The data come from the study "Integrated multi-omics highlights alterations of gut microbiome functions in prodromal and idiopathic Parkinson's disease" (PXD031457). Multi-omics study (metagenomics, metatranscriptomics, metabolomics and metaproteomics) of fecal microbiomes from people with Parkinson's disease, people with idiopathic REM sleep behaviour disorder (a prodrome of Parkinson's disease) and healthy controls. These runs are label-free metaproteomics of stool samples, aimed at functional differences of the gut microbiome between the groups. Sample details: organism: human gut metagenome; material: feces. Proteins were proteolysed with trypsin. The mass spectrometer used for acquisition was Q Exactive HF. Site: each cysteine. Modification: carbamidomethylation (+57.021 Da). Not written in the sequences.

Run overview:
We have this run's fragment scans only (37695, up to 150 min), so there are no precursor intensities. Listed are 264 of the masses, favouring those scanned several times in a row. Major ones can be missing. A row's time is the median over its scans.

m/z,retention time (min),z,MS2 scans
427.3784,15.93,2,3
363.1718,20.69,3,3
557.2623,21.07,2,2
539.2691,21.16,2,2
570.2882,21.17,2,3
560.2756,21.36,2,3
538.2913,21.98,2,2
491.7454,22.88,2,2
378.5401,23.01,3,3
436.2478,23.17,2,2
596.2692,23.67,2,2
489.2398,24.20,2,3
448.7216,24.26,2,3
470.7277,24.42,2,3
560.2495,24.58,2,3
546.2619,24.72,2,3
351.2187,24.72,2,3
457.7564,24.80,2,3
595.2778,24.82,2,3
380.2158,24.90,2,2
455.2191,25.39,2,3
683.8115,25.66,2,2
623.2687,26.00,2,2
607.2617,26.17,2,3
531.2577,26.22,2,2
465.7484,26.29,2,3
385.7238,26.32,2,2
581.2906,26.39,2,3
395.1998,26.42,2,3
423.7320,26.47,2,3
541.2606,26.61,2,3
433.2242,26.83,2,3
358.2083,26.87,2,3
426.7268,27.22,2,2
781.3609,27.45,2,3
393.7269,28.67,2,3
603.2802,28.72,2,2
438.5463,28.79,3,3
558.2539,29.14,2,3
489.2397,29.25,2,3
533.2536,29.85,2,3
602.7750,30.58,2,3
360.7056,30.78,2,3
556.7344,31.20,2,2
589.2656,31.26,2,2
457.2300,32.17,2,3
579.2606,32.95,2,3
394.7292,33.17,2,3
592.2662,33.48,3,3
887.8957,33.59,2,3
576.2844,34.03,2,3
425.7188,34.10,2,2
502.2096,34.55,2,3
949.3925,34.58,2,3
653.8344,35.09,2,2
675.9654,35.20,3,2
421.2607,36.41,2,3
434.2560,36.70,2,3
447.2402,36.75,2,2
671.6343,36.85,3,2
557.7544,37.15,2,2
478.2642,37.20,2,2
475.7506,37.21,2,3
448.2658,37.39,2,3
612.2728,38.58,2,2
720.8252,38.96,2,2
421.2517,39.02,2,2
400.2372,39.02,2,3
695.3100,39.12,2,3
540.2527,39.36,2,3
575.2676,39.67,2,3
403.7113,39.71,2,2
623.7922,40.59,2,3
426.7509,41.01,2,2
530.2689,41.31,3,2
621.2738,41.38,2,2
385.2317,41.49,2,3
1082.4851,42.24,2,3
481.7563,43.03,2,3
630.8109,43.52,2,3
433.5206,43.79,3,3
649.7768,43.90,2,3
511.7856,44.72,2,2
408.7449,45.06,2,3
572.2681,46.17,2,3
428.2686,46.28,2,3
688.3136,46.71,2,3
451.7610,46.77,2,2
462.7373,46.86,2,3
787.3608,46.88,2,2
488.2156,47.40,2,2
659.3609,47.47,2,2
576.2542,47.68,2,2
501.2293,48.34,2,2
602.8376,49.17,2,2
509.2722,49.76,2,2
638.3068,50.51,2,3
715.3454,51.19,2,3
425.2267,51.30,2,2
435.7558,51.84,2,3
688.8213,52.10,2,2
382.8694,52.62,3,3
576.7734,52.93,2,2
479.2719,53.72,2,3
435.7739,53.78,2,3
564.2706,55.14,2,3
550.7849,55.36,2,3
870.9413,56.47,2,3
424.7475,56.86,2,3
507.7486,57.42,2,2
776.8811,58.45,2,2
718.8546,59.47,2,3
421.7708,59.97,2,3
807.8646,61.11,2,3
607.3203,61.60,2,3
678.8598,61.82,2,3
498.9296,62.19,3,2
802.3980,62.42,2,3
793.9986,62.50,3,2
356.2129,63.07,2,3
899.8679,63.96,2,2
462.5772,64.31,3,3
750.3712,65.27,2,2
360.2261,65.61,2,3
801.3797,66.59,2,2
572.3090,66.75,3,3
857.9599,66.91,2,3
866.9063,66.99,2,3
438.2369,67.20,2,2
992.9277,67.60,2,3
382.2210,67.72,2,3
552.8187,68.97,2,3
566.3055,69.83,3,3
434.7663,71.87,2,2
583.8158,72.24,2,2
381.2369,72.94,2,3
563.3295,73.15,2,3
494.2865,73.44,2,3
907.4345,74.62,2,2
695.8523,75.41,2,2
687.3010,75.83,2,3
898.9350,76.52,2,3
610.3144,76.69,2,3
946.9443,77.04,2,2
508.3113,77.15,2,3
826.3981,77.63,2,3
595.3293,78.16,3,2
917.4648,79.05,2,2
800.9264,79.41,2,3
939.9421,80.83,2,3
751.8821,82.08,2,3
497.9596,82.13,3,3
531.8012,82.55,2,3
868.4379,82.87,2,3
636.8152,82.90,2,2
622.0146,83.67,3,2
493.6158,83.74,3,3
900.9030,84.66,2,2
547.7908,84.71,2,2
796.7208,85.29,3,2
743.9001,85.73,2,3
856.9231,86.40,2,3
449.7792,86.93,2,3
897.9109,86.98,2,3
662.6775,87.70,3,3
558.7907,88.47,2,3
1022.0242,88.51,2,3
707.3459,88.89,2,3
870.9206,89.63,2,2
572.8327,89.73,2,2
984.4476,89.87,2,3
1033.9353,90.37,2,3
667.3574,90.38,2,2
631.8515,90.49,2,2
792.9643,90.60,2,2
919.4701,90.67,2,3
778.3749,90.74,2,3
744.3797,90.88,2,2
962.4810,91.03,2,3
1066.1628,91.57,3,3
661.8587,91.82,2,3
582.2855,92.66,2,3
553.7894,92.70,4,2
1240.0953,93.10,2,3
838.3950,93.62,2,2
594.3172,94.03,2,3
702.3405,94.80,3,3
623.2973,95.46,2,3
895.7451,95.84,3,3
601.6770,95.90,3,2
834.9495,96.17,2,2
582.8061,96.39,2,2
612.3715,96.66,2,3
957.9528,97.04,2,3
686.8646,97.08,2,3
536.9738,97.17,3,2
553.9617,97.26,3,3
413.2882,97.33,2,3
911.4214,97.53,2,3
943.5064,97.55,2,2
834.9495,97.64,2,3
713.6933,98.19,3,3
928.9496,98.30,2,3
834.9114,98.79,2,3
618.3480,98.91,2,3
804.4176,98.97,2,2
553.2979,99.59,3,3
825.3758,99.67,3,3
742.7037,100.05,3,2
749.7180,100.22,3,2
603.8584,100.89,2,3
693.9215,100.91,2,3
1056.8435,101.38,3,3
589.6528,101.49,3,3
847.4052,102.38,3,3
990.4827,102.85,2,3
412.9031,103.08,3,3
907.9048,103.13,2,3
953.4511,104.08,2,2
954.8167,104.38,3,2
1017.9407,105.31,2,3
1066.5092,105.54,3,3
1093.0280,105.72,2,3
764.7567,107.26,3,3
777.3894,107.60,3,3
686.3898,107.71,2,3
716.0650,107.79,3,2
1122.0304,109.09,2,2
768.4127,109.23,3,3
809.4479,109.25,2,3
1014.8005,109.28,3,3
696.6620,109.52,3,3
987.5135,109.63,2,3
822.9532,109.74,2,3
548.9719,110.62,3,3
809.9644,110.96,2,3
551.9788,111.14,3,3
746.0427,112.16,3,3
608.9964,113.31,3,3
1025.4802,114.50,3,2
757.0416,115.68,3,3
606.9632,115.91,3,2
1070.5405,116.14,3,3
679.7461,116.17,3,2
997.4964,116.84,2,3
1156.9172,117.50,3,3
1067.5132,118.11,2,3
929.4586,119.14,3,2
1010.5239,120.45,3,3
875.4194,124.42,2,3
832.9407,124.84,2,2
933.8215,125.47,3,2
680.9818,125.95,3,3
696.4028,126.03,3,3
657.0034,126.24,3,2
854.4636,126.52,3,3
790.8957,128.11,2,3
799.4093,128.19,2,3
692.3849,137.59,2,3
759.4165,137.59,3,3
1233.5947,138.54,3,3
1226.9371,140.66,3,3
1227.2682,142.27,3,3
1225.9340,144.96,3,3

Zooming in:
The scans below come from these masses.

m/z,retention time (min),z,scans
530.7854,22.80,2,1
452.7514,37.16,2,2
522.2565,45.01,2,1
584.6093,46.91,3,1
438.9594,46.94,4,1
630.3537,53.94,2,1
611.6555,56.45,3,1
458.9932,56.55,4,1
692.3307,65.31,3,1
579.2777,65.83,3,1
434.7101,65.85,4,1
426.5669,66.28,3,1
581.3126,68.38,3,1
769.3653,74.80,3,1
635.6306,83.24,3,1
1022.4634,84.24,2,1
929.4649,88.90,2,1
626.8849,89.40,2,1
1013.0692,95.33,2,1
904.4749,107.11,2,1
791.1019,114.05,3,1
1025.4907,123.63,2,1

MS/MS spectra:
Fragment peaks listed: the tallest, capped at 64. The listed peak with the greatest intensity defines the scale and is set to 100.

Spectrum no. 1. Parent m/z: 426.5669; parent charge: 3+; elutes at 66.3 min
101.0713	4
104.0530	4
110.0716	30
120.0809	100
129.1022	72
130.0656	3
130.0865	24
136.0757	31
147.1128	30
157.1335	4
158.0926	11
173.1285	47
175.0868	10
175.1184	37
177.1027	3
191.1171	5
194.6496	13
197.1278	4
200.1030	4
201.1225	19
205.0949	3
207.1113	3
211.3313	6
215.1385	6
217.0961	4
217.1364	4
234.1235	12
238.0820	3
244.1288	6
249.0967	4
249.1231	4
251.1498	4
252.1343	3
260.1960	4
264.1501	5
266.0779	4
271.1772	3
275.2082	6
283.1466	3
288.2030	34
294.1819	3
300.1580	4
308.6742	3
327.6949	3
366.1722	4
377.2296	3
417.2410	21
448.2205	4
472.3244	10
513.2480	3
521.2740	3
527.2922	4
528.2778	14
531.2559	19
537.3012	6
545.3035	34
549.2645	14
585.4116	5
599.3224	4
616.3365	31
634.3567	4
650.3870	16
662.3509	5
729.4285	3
Interpretation: KDGFTLAQEIR
Estimated probability: 99%
Could also be: none in contention
What each peak is:
m/z 175.1184: y1
m/z 288.2030: y2
m/z 417.2410: y3
m/z 545.3035: y4
m/z 616.3365: y5
m/z 308.6742: y5(2+)
m/z 729.4285: y6
m/z 244.1288: b2
m/z 448.2205: b4
m/z 549.2645: b5
m/z 662.3509: b6
m/z 158.0926: y1-NH3
m/z 271.1772: y2-NH3
m/z 527.2922: y4-H2O
m/z 528.2778: y4-NH3
m/z 264.1501: y4-H2O(2+)
m/z 300.1580: y5-NH3(2+)
m/z 531.2559: b5-H2O
m/z 521.2740: a5
m/z 634.3567: a6
m/z 177.1027: int GF-CO
m/z 197.1278: int TL-H2O
m/z 200.1030: int AQ
m/z 205.0949: int GF
m/z 215.1385: int TL
m/z 249.1231: int FT
m/z 101.0713: immonium Q
m/z 120.0809: immonium F

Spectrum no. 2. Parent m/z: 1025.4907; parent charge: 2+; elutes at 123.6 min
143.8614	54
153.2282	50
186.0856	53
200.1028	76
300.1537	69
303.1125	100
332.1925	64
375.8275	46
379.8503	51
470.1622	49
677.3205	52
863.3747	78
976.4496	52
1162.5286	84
Interpretation: QAALDFLEWLADSEEGQK
Estimated probability: 90%
Could also be: none in contention
What each peak is:
m/z 332.1925: y3
m/z 677.3205: y6
m/z 863.3747: y8
m/z 976.4496: y9
m/z 1162.5286: y10
m/z 200.1028: b2
m/z 186.0856: int GQ
m/z 300.1537: int ALD

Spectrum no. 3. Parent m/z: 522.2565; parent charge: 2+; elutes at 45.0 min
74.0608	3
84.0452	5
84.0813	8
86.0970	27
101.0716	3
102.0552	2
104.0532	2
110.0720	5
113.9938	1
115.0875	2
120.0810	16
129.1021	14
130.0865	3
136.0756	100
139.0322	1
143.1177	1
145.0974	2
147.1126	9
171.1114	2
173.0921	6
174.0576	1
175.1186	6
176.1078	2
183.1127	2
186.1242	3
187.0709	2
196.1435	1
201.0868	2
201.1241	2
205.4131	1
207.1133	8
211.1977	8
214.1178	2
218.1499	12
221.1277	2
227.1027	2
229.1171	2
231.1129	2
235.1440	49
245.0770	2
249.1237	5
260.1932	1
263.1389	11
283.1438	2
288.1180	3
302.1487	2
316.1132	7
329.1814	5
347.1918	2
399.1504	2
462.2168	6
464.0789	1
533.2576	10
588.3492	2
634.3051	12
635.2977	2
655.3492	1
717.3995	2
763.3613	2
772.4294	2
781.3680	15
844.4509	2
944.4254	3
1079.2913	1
Interpretation: VYFTADEAK
Estimated probability: 99%
Could also be: none in contention
What each peak is:
m/z 147.1126: y1
m/z 218.1499: y2
m/z 347.1918: y3
m/z 462.2168: y4
m/z 533.2576: y5
m/z 634.3051: y6
m/z 781.3680: y7
m/z 944.4254: y8
m/z 263.1389: b2
m/z 129.1021: y1-H2O
m/z 130.0865: y1-NH3
m/z 201.1241: y2-NH3
m/z 329.1814: y3-H2O
m/z 763.3613: y7-H2O
m/z 235.1440: a2
m/z 145.0974: int TA-CO
m/z 173.0921: int TA
m/z 187.0709: int AD
m/z 201.0868: int EA
m/z 221.1277: int FT-CO
m/z 231.1129: int FT-H2O
m/z 245.0770: int DE
m/z 249.1237: int FT
m/z 288.1180: int TAD
m/z 316.1132: int ADE
m/z 74.0608: immonium T
m/z 84.0452: immonium E-H2O
m/z 84.0813: immonium K-NH3
m/z 102.0552: immonium E
m/z 120.0810: immonium F
m/z 136.0756: immonium Y

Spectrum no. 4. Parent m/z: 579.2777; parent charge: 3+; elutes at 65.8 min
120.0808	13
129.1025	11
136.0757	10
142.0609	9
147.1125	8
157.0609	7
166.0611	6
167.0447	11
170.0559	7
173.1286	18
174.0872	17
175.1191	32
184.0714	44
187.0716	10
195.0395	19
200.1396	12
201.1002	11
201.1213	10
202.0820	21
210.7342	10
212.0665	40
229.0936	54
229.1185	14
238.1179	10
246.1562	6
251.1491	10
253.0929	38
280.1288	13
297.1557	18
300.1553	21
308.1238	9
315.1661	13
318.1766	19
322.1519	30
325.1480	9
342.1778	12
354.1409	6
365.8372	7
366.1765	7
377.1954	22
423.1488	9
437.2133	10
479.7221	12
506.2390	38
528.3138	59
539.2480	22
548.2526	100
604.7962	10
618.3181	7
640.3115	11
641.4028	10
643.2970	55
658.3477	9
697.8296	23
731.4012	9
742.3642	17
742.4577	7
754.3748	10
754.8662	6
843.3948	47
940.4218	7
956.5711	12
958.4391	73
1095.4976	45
Interpretation: NNLDAIHDTVHEMAR
Estimated probability: 99%
Could also be: none in contention
What each peak is:
m/z 175.1191: y1
m/z 246.1562: y2
m/z 377.1954: y3
m/z 506.2390: y4
m/z 643.2970: y5
m/z 322.1519: y5(2+)
m/z 742.3642: y6
m/z 958.4391: y8
m/z 479.7221: y8(2+)
m/z 1095.4976: y9
m/z 548.2526: y9(2+)
m/z 604.7962: y10(2+)
m/z 640.3115: y11(2+)
m/z 697.8296: y12(2+)
m/z 754.3748: y13(2+)
m/z 229.0936: b2
m/z 342.1778: b3
m/z 940.4218: y8-H2O
m/z 539.2480: y9-H2O(2+)
m/z 212.0665: b2-NH3
m/z 325.1480: b3-NH3
m/z 201.1002: a2
m/z 173.1286: int TV-CO
m/z 187.0716: int DA
m/z 201.1213: int TV
m/z 229.1185: int LD
m/z 251.1491: int IH
m/z 253.0929: int HD
m/z 300.1553: int LDA
m/z 354.1409: int HDT
m/z 366.1765: int IHD
m/z 437.2133: int DAIH

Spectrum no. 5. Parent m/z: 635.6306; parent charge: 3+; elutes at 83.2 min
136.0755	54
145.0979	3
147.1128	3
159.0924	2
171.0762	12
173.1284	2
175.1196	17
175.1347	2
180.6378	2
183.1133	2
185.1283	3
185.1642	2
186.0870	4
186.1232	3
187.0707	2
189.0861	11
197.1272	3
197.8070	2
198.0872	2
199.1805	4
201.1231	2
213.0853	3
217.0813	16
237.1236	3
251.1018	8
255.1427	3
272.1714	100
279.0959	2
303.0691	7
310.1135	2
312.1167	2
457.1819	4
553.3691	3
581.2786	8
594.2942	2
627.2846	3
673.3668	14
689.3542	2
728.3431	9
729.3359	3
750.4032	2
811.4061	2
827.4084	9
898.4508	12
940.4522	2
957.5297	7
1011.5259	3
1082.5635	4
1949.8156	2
Interpretation: TDYGQEEAIAVFGHDPR
Estimated probability: 99%
Could also be: none in contention
What each peak is:
m/z 175.1196: y1
m/z 272.1714: y2
m/z 581.2786: y5
m/z 728.3431: y6
m/z 827.4084: y7
m/z 898.4508: y8
m/z 1011.5259: y9
m/z 1082.5635: y10
m/z 217.0813: b2
m/z 255.1427: y2-NH3
m/z 189.0861: a2
m/z 185.1283: int AI
m/z 186.0870: int GQ
m/z 213.0853: int DP
m/z 251.1018: int DY-CO
m/z 279.0959: int DY
m/z 310.1135: int GHD
m/z 457.1819: int FGHD
m/z 136.0755: immonium Y

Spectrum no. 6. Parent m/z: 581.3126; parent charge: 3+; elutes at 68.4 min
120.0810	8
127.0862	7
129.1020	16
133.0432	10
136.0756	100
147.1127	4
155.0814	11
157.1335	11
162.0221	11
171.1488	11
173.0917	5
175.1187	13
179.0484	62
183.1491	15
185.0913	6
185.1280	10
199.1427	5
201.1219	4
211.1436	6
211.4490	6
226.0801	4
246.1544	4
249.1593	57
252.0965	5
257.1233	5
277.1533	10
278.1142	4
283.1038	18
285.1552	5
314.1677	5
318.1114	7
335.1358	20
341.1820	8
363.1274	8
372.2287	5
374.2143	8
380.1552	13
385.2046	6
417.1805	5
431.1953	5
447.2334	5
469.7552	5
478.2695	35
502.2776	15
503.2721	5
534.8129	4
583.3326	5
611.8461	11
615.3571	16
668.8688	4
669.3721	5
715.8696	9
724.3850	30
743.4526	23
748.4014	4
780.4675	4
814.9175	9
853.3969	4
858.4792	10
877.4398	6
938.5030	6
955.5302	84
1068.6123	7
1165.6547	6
Interpretation: no peptide assigned

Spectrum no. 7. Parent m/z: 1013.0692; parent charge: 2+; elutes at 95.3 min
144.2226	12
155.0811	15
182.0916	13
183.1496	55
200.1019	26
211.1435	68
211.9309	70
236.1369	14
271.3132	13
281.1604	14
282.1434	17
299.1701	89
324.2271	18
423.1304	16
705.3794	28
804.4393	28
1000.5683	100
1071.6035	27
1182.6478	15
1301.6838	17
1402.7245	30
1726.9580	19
Interpretation: QAVPLLTTEAPVVGTGIETK picked at isotope +1
Estimated probability: 90%
Could also be: none in contention
What each peak is:
m/z 705.3794: y7
m/z 804.4393: y8
m/z 1000.5683: y10
m/z 1071.6035: y11
m/z 1301.6838: y13
m/z 1402.7245: y14
m/z 200.1019: b2
m/z 299.1701: b3
m/z 1182.6478: y12-H2O
m/z 182.0916: b2-H2O
m/z 281.1604: b3-H2O
m/z 282.1434: b3-NH3
m/z 183.1496: int PL-CO
m/z 211.1435: int PL
m/z 324.2271: int PLL

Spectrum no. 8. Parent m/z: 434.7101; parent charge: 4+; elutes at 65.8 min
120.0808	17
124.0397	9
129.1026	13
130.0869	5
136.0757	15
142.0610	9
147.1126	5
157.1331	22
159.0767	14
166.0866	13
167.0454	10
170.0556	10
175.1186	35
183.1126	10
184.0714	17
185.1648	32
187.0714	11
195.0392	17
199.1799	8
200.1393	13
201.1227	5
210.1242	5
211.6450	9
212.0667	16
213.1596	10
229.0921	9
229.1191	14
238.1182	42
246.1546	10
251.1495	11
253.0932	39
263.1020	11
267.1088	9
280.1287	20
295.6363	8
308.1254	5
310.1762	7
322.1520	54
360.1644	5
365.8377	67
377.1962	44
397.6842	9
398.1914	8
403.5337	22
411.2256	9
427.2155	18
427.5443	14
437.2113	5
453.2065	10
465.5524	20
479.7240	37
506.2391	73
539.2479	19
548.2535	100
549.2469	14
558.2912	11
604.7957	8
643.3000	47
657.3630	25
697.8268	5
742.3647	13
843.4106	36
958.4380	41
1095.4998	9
Same neutral mass as scan 4, in a different charge state and at about the same time. Shared peaks include scan 4's y5(2+), y6, y8, y8(2+), y9, y9(2+), y10(2+) and y12(2+).
Interpretation: NNLDAIHDTVHEMAR
Estimated probability: 99%
Could also be: none in contention
What each peak is:
m/z 175.1186: y1
m/z 246.1546: y2
m/z 377.1962: y3
m/z 506.2391: y4
m/z 643.3000: y5
m/z 322.1520: y5(2+)
m/z 742.3647: y6
m/z 843.4106: y7
m/z 958.4380: y8
m/z 479.7240: y8(2+)
m/z 1095.4998: y9
m/z 548.2535: y9(2+)
m/z 365.8377: y9(3+)
m/z 604.7957: y10(2+)
m/z 403.5337: y10(3+)
m/z 427.2155: y11(3+)
m/z 697.8268: y12(2+)
m/z 465.5524: y12(3+)
m/z 229.0921: b2
m/z 539.2479: y9-H2O(2+)
m/z 212.0667: b2-NH3
m/z 159.0767: int DA-CO
m/z 183.1126: int TV-H2O
m/z 187.0714: int DA
m/z 201.1227: int TV
m/z 229.1191: int LD
m/z 251.1495: int IH
m/z 253.0932: int HD
m/z 267.1088: int HE
m/z 437.2113: int DAIH
m/z 453.2065: int HDTV

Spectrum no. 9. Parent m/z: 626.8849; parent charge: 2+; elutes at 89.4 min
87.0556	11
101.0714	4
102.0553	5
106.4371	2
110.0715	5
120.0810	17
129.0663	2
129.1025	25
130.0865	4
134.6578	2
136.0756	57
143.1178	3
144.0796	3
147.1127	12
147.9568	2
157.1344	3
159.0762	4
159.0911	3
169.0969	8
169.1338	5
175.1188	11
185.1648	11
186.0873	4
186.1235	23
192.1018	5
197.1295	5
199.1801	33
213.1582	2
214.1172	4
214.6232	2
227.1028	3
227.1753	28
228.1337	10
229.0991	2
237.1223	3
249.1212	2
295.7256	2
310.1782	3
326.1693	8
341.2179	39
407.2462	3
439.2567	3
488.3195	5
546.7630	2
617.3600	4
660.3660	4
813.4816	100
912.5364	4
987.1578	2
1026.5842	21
Interpretation: ILNVPVEIVTR
Estimated probability: 99%
Could also be: none in contention
What each peak is:
m/z 175.1188: y1
m/z 488.3195: y4
m/z 617.3600: y5
m/z 813.4816: y7
m/z 407.2462: y7(2+)
m/z 1026.5842: y9
m/z 227.1753: b2
m/z 341.2179: b3
m/z 199.1801: a2
m/z 169.1338: int VP-CO
m/z 185.1648: int IV-CO
m/z 186.1235: int NV-CO
m/z 197.1295: int VP
m/z 213.1582: int IV
m/z 214.1172: int NV
m/z 228.1337: int LN
m/z 326.1693: int PVE
m/z 439.2567: int PVEI
m/z 87.0556: immonium N
m/z 102.0553: immonium E

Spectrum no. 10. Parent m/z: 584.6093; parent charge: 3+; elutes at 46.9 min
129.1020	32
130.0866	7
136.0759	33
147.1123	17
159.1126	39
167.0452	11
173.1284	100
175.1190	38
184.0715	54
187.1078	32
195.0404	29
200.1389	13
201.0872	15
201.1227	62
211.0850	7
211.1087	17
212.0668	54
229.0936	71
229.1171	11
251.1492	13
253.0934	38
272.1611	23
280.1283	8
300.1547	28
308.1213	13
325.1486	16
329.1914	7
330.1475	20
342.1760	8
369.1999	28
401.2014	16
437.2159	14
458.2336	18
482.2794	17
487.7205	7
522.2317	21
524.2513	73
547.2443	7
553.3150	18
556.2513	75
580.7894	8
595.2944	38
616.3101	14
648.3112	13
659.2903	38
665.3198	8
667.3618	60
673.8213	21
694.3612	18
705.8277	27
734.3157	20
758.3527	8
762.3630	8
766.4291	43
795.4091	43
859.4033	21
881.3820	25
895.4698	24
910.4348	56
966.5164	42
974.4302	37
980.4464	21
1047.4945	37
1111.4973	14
Against scan 8, the neutral mass is about 15.99 Da heavier. Shared peaks include scan 8's b2 and y1. Shifted by that mass, divided by the ion's charge: scan 8's y4 to 522.2317, y5 to 659.2903, y5(2+) to 330.1475, y6 to 758.3527, y7 to 859.4033.
Interpretation: NNLDAIHDTVHEM[+15.9949]AR
Estimated probability: 99%
Could also be: none in contention
What each peak is:
m/z 175.1190: y1
m/z 522.2317: y4
m/z 659.2903: y5
m/z 330.1475: y5(2+)
m/z 758.3527: y6
m/z 859.4033: y7
m/z 974.4302: y8
m/z 487.7205: y8(2+)
m/z 1111.4973: y9
m/z 556.2513: y9(2+)
m/z 648.3112: y11(2+)
m/z 705.8277: y12(2+)
m/z 762.3630: y13(2+)
m/z 229.0936: b2
m/z 342.1760: b3
m/z 329.1914: y3-CH4SO
m/z 458.2336: y4-CH4SO
m/z 595.2944: y5-CH4SO
m/z 694.3612: y6-CH4SO
m/z 795.4091: y7-CH4SO
m/z 910.4348: y8-CH4SO
m/z 1047.4945: y9-CH4SO
m/z 524.2513: y9-CH4SO(2+)
m/z 547.2443: y9-H2O(2+)
m/z 616.3101: y11-CH4SO(2+)
m/z 673.8213: y12-CH4SO(2+)
m/z 211.0850: b2-H2O
m/z 212.0668: b2-NH3
m/z 325.1486: b3-NH3
m/z 300.1547: int LDA
m/z 437.2159: int DAIH

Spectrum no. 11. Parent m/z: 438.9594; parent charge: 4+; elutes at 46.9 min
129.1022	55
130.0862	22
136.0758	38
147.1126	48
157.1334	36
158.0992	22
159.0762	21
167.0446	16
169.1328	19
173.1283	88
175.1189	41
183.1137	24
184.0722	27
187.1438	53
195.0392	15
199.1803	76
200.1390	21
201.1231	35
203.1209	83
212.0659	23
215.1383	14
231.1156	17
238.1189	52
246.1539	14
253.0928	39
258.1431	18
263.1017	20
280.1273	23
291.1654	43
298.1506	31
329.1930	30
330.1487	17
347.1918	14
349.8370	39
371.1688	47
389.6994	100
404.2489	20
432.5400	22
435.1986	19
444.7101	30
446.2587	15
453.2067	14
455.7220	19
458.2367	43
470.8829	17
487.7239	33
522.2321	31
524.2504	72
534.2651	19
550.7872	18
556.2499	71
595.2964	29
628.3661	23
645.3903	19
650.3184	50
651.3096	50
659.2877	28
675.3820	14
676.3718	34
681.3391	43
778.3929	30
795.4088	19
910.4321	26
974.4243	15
Interpretation: NNLDAIHDTVHEM[+15.9949]AR picked at isotope +1
Estimated probability: 99%
Could also be: none in contention
What each peak is:
m/z 175.1189: y1
m/z 246.1539: y2
m/z 522.2321: y4
m/z 659.2877: y5
m/z 330.1487: y5(2+)
m/z 974.4243: y8
m/z 487.7239: y8(2+)
m/z 556.2499: y9(2+)
m/z 371.1688: y9(3+)
m/z 432.5400: y11(3+)
m/z 470.8829: y12(3+)
m/z 778.3929: b7
m/z 389.6994: b7(2+)
m/z 329.1930: y3-CH4SO
m/z 458.2367: y4-CH4SO
m/z 595.2964: y5-CH4SO
m/z 298.1506: y5-CH4SO(2+)
m/z 795.4088: y7-CH4SO
m/z 910.4321: y8-CH4SO
m/z 455.7220: y8-CH4SO(2+)
m/z 524.2504: y9-CH4SO(2+)
m/z 212.0659: b2-NH3
m/z 453.2067: int HDTV

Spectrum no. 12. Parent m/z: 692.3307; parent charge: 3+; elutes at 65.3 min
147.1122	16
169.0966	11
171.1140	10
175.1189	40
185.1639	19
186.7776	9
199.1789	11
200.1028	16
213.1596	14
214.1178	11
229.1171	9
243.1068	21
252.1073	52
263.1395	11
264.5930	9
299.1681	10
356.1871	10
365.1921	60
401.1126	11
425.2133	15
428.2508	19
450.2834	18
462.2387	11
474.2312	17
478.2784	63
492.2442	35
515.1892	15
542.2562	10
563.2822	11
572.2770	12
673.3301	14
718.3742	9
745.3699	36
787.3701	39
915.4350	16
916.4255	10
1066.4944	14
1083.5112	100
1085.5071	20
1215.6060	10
Interpretation: GGHILPCQEPAQNTFYSR
Estimated probability: 99%
Could also be: none in contention
What each peak is:
m/z 175.1189: y1
m/z 425.2133: y3
m/z 572.2770: y4
m/z 673.3301: y5
m/z 787.3701: y6
m/z 915.4350: y7
m/z 1083.5112: y9
m/z 542.2562: y9(2+)
m/z 252.1073: b3
m/z 365.1921: b4
m/z 478.2784: b5
m/z 1066.4944: y9-NH3
m/z 450.2834: a5
m/z 169.0966: int PA
m/z 200.1028: int AQ
m/z 243.1068: int QN
m/z 515.1892: int PCQE

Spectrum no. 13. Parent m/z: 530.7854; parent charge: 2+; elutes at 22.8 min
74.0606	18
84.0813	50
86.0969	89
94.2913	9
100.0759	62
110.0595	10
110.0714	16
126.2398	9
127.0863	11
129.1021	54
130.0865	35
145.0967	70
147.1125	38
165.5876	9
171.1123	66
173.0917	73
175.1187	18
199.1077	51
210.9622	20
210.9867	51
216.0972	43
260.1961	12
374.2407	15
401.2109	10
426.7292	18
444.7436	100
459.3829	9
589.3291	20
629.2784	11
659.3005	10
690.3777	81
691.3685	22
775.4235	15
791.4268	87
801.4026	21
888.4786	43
Interpretation: ATPTTNTNLK
Estimated probability: 99%
Could also be: none in contention
What each peak is:
m/z 147.1125: y1
m/z 260.1961: y2
m/z 374.2407: y3
m/z 589.3291: y5
m/z 690.3777: y6
m/z 791.4268: y7
m/z 888.4786: y8
m/z 444.7436: y8(2+)
m/z 173.0917: b2
m/z 129.1021: y1-H2O
m/z 130.0865: y1-NH3
m/z 145.0967: a2
m/z 171.1123: int TP-CO
m/z 199.1077: int TP
m/z 216.0972: int TN
m/z 74.0606: immonium T
m/z 84.0813: immonium K-NH3
m/z 86.0969: immonium L/I

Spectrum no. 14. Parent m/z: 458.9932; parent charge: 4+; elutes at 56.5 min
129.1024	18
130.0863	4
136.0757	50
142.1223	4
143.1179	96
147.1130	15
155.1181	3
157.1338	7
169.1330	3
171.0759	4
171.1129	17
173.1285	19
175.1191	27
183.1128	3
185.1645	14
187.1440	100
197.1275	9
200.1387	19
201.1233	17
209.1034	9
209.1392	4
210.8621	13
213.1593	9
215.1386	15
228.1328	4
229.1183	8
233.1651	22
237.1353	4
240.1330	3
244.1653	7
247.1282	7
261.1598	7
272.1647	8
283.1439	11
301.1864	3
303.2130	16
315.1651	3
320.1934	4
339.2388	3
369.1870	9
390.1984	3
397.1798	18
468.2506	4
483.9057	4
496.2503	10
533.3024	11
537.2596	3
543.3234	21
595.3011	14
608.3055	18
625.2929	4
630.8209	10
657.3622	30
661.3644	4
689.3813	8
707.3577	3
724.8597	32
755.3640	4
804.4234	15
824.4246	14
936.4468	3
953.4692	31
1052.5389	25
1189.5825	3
Interpretation: GITISTAHVEYQTEKR
Estimated probability: 99%
Could also be: none in contention
What each peak is:
m/z 175.1191: y1
m/z 303.2130: y2
m/z 533.3024: y4
m/z 661.3644: y5
m/z 824.4246: y6
m/z 953.4692: y7
m/z 1052.5389: y8
m/z 595.3011: y9(2+)
m/z 630.8209: y10(2+)
m/z 724.8597: y12(2+)
m/z 171.1129: b2
m/z 936.4468: y7-NH3
m/z 143.1179: a2
m/z 244.1653: a3
m/z 173.1285: int IS-CO
m/z 183.1128: int IS-H2O
m/z 187.1440: int IT-CO
m/z 197.1275: int IT-H2O
m/z 201.1233: int IS
m/z 209.1034: int AH
m/z 209.1392: int HV-CO
m/z 215.1386: int IT
m/z 229.1183: int VE
m/z 237.1353: int HV
m/z 397.1798: int STAH
m/z 136.0757: immonium Y

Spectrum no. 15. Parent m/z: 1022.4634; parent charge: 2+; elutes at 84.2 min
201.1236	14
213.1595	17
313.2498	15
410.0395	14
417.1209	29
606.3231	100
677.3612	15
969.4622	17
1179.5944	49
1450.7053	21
Interpretation: DGEDISTM[+15.9949]PIEYAPNFTK
Estimated probability: 90%
Could also be: none in contention
What each peak is:
m/z 606.3231: y5
m/z 677.3612: y6
m/z 969.4622: y8
m/z 1179.5944: y10
m/z 417.1209: b4
m/z 1450.7053: y13-CH4SO
m/z 201.1236: int IS

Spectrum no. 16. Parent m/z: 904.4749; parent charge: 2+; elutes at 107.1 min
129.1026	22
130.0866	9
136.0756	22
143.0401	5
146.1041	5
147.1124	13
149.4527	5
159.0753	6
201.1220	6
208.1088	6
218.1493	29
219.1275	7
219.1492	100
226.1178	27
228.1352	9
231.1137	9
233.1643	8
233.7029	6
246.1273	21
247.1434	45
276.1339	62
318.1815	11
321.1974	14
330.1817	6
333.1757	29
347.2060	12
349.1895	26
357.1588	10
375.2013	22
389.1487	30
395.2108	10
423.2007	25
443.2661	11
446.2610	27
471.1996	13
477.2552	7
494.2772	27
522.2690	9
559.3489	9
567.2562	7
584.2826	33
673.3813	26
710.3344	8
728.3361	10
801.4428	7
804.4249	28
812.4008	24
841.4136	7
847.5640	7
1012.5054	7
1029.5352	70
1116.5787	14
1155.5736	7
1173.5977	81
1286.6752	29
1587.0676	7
Interpretation: FVAGFIGSPQMNLIDAK
Estimated probability: 99%
Could also be: none in contention
What each peak is:
m/z 147.1124: y1
m/z 218.1493: y2
m/z 333.1757: y3
m/z 446.2610: y4
m/z 559.3489: y5
m/z 673.3813: y6
m/z 804.4249: y7
m/z 1029.5352: y9
m/z 1116.5787: y10
m/z 1173.5977: y11
m/z 1286.6752: y12
m/z 247.1434: b2
m/z 318.1815: b3
m/z 375.2013: b4
m/z 522.2690: b5
m/z 129.1026: y1-H2O
m/z 130.0866: y1-NH3
m/z 201.1220: y2-NH3
m/z 1012.5054: y9-NH3
m/z 1155.5736: y11-H2O
m/z 219.1492: a2
m/z 347.2060: a4
m/z 494.2772: a5
m/z 226.1178: int PQ
m/z 228.1352: int NL
m/z 276.1339: int AGF
m/z 357.1588: int PQM
m/z 471.1996: int PQMN
m/z 584.2826: int PQMNL

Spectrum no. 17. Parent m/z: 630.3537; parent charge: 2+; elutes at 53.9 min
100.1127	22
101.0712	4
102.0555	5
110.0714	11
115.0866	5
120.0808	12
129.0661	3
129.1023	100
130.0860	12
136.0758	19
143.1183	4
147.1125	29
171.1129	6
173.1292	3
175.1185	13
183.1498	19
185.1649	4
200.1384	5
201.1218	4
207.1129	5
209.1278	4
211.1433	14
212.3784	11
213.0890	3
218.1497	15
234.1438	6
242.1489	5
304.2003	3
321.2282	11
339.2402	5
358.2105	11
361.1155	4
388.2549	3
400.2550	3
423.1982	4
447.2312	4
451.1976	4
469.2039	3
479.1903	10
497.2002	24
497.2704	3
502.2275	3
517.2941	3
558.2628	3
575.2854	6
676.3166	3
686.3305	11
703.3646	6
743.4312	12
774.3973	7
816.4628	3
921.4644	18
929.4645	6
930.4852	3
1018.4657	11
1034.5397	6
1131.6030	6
Interpretation: KPIFAGEEGIAK
Estimated probability: 99%
Could also be: none in contention
What each peak is:
m/z 147.1125: y1
m/z 218.1497: y2
m/z 388.2549: y4
m/z 517.2941: y5
m/z 703.3646: y7
m/z 774.3973: y8
m/z 921.4644: y9
m/z 1034.5397: y10
m/z 1131.6030: y11
m/z 339.2402: b3
m/z 929.4645: b9
m/z 129.1023: y1-H2O
m/z 130.0860: y1-NH3
m/z 200.1384: y2-H2O
m/z 201.1218: y2-NH3
m/z 686.3305: y7-NH3
m/z 209.1278: b2-NH3
m/z 321.2282: b3-H2O
m/z 242.1489: int GIA
m/z 358.2105: int PIF
m/z 102.0555: immonium E
m/z 120.0808: immonium F

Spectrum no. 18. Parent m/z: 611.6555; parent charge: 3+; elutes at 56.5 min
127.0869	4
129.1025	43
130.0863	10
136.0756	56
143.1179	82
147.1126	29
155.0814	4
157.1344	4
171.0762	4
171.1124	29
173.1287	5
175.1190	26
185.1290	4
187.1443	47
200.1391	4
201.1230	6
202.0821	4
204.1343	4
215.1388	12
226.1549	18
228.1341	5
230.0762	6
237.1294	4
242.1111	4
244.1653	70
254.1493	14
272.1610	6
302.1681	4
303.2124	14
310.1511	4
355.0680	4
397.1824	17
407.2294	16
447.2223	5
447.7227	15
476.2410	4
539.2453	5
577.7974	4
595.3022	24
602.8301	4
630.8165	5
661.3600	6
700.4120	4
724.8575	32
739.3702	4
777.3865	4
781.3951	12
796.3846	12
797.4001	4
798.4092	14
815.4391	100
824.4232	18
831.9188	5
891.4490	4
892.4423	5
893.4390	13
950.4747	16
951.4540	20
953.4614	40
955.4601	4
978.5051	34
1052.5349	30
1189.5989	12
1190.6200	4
The same neutral mass as scan 14, at another charge and at about the same time. Recurring here: that scan's y2, y5, y6, y7, y8, y9(2+), y10(2+) and y12(2+).
Interpretation: GITISTAHVEYQTEKR
Estimated probability: 99%
Could also be: none in contention
What each peak is:
m/z 175.1190: y1
m/z 303.2124: y2
m/z 661.3600: y5
m/z 824.4232: y6
m/z 953.4614: y7
m/z 1052.5349: y8
m/z 1189.5989: y9
m/z 595.3022: y9(2+)
m/z 630.8165: y10(2+)
m/z 724.8575: y12(2+)
m/z 781.3951: y13(2+)
m/z 831.9188: y14(2+)
m/z 171.1124: b2
m/z 272.1610: b3
m/z 254.1493: b3-H2O
m/z 577.7974: b11-H2O(2+)
m/z 143.1179: a2
m/z 244.1653: a3
m/z 173.1287: int IS-CO
m/z 187.1443: int IT-CO
m/z 201.1230: int IS
m/z 215.1388: int IT
m/z 302.1681: int TIS
m/z 310.1511: int TAH
m/z 397.1824: int STAH
m/z 136.0756: immonium Y

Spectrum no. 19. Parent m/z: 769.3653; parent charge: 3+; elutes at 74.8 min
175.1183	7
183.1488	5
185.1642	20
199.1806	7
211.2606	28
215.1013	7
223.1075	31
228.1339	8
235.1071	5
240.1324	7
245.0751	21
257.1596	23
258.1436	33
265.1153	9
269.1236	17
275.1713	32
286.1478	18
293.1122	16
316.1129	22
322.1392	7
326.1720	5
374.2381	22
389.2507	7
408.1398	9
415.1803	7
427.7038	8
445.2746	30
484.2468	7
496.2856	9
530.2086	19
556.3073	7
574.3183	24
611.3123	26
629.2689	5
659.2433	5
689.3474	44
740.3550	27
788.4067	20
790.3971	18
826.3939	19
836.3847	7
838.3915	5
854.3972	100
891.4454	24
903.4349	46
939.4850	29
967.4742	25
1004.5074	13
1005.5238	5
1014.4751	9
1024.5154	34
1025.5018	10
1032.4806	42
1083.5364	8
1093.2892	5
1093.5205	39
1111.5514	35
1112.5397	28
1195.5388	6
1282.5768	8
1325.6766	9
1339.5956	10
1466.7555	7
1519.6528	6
Interpretation: ERPIDENLGSYEDVDEAVQK
Estimated probability: 99%
Could also be: none in contention
What each peak is:
m/z 275.1713: y2
m/z 374.2381: y3
m/z 445.2746: y4
m/z 574.3183: y5
m/z 689.3474: y6
m/z 788.4067: y7
m/z 903.4349: y8
m/z 1032.4806: y9
m/z 1195.5388: y10
m/z 1282.5768: y11
m/z 1339.5956: y12
m/z 286.1478: b2
m/z 496.2856: b4
m/z 611.3123: b5
m/z 740.3550: b6
m/z 854.3972: b7
m/z 427.7038: b7(2+)
m/z 967.4742: b8
m/z 484.2468: b8(2+)
m/z 1024.5154: b9
m/z 1111.5514: b10
m/z 257.1596: y2-H2O
m/z 258.1436: y2-NH3
m/z 556.3073: y5-H2O
m/z 1014.4751: y9-H2O
m/z 269.1236: b2-NH3
m/z 240.1324: b4-NH3(2+)
m/z 836.3847: b7-H2O
m/z 1093.5205: b10-H2O
m/z 939.4850: a8
m/z 1083.5364: a10
m/z 215.1013: int DV
m/z 228.1339: int NL
m/z 245.0751: int DE
m/z 265.1153: int YE-CO
m/z 293.1122: int YE
m/z 316.1129: int DEA
m/z 326.1720: int PID
m/z 408.1398: int YED
m/z 415.1803: int VDEA

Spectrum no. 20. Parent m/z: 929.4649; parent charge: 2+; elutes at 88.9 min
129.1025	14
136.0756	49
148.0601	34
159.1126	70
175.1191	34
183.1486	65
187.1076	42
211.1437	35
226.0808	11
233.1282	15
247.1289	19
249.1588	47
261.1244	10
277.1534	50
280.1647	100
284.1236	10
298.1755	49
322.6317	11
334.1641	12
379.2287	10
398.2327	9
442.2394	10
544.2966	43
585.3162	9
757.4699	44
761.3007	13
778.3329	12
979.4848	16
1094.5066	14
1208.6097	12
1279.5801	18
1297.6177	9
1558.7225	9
Interpretation: no peptide assigned

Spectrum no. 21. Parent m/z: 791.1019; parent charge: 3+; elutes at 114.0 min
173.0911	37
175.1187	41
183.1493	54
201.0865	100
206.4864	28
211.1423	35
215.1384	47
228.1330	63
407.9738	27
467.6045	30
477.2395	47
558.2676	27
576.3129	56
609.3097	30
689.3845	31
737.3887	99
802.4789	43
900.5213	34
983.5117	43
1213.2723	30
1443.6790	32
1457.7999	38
Interpretation: EALEGAGLTAAELDKVLLVGGSTR picked at isotope +1
Estimated probability: 90%
Could also be: none in contention
What each peak is:
m/z 175.1187: y1
m/z 477.2395: y5
m/z 576.3129: y6
m/z 689.3845: y7
m/z 802.4789: y8
m/z 900.5213: y18(2+)
m/z 201.0865: b2
m/z 173.0911: a2
m/z 215.1384: int LT

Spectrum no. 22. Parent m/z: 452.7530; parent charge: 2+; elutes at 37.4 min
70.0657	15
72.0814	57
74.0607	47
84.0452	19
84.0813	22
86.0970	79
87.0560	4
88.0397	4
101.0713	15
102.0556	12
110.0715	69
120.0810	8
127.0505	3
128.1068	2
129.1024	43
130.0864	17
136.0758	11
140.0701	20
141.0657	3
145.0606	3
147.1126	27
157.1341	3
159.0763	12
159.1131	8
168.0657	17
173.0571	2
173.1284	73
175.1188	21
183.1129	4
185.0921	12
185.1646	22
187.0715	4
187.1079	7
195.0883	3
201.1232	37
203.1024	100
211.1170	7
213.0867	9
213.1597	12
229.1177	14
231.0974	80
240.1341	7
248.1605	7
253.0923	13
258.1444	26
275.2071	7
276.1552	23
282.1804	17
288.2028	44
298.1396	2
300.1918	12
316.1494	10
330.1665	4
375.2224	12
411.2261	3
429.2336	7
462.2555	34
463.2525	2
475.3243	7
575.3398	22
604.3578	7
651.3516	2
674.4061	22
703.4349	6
Interpretation: unidentified

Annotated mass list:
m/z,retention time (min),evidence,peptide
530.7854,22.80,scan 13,ATPTTNTNLK
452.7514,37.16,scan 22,unlabelled
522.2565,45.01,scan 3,VYFTADEAK
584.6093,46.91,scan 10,NNLDAIHDTVHEM[+15.9949]AR
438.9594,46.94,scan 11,NNLDAIHDTVHEM[+15.9949]AR picked at isotope +1
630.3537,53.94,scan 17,KPIFAGEEGIAK
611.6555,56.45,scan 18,GITISTAHVEYQTEKR
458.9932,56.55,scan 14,GITISTAHVEYQTEKR
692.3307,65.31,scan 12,GGHILPCQEPAQNTFYSR
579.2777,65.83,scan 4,NNLDAIHDTVHEMAR
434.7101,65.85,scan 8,NNLDAIHDTVHEMAR
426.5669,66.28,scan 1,KDGFTLAQEIR
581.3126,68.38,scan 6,unlabelled
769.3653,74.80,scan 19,ERPIDENLGSYEDVDEAVQK
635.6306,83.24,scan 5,TDYGQEEAIAVFGHDPR
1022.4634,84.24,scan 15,DGEDISTM[+15.9949]PIEYAPNFTK
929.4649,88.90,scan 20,unlabelled
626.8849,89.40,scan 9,ILNVPVEIVTR
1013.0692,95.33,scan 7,QAVPLLTTEAPVVGTGIETK picked at isotope +1
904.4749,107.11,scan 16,FVAGFIGSPQMNLIDAK
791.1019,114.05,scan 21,EALEGAGLTAAELDKVLLVGGSTR picked at isotope +1
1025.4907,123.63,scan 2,QAALDFLEWLADSEEGQK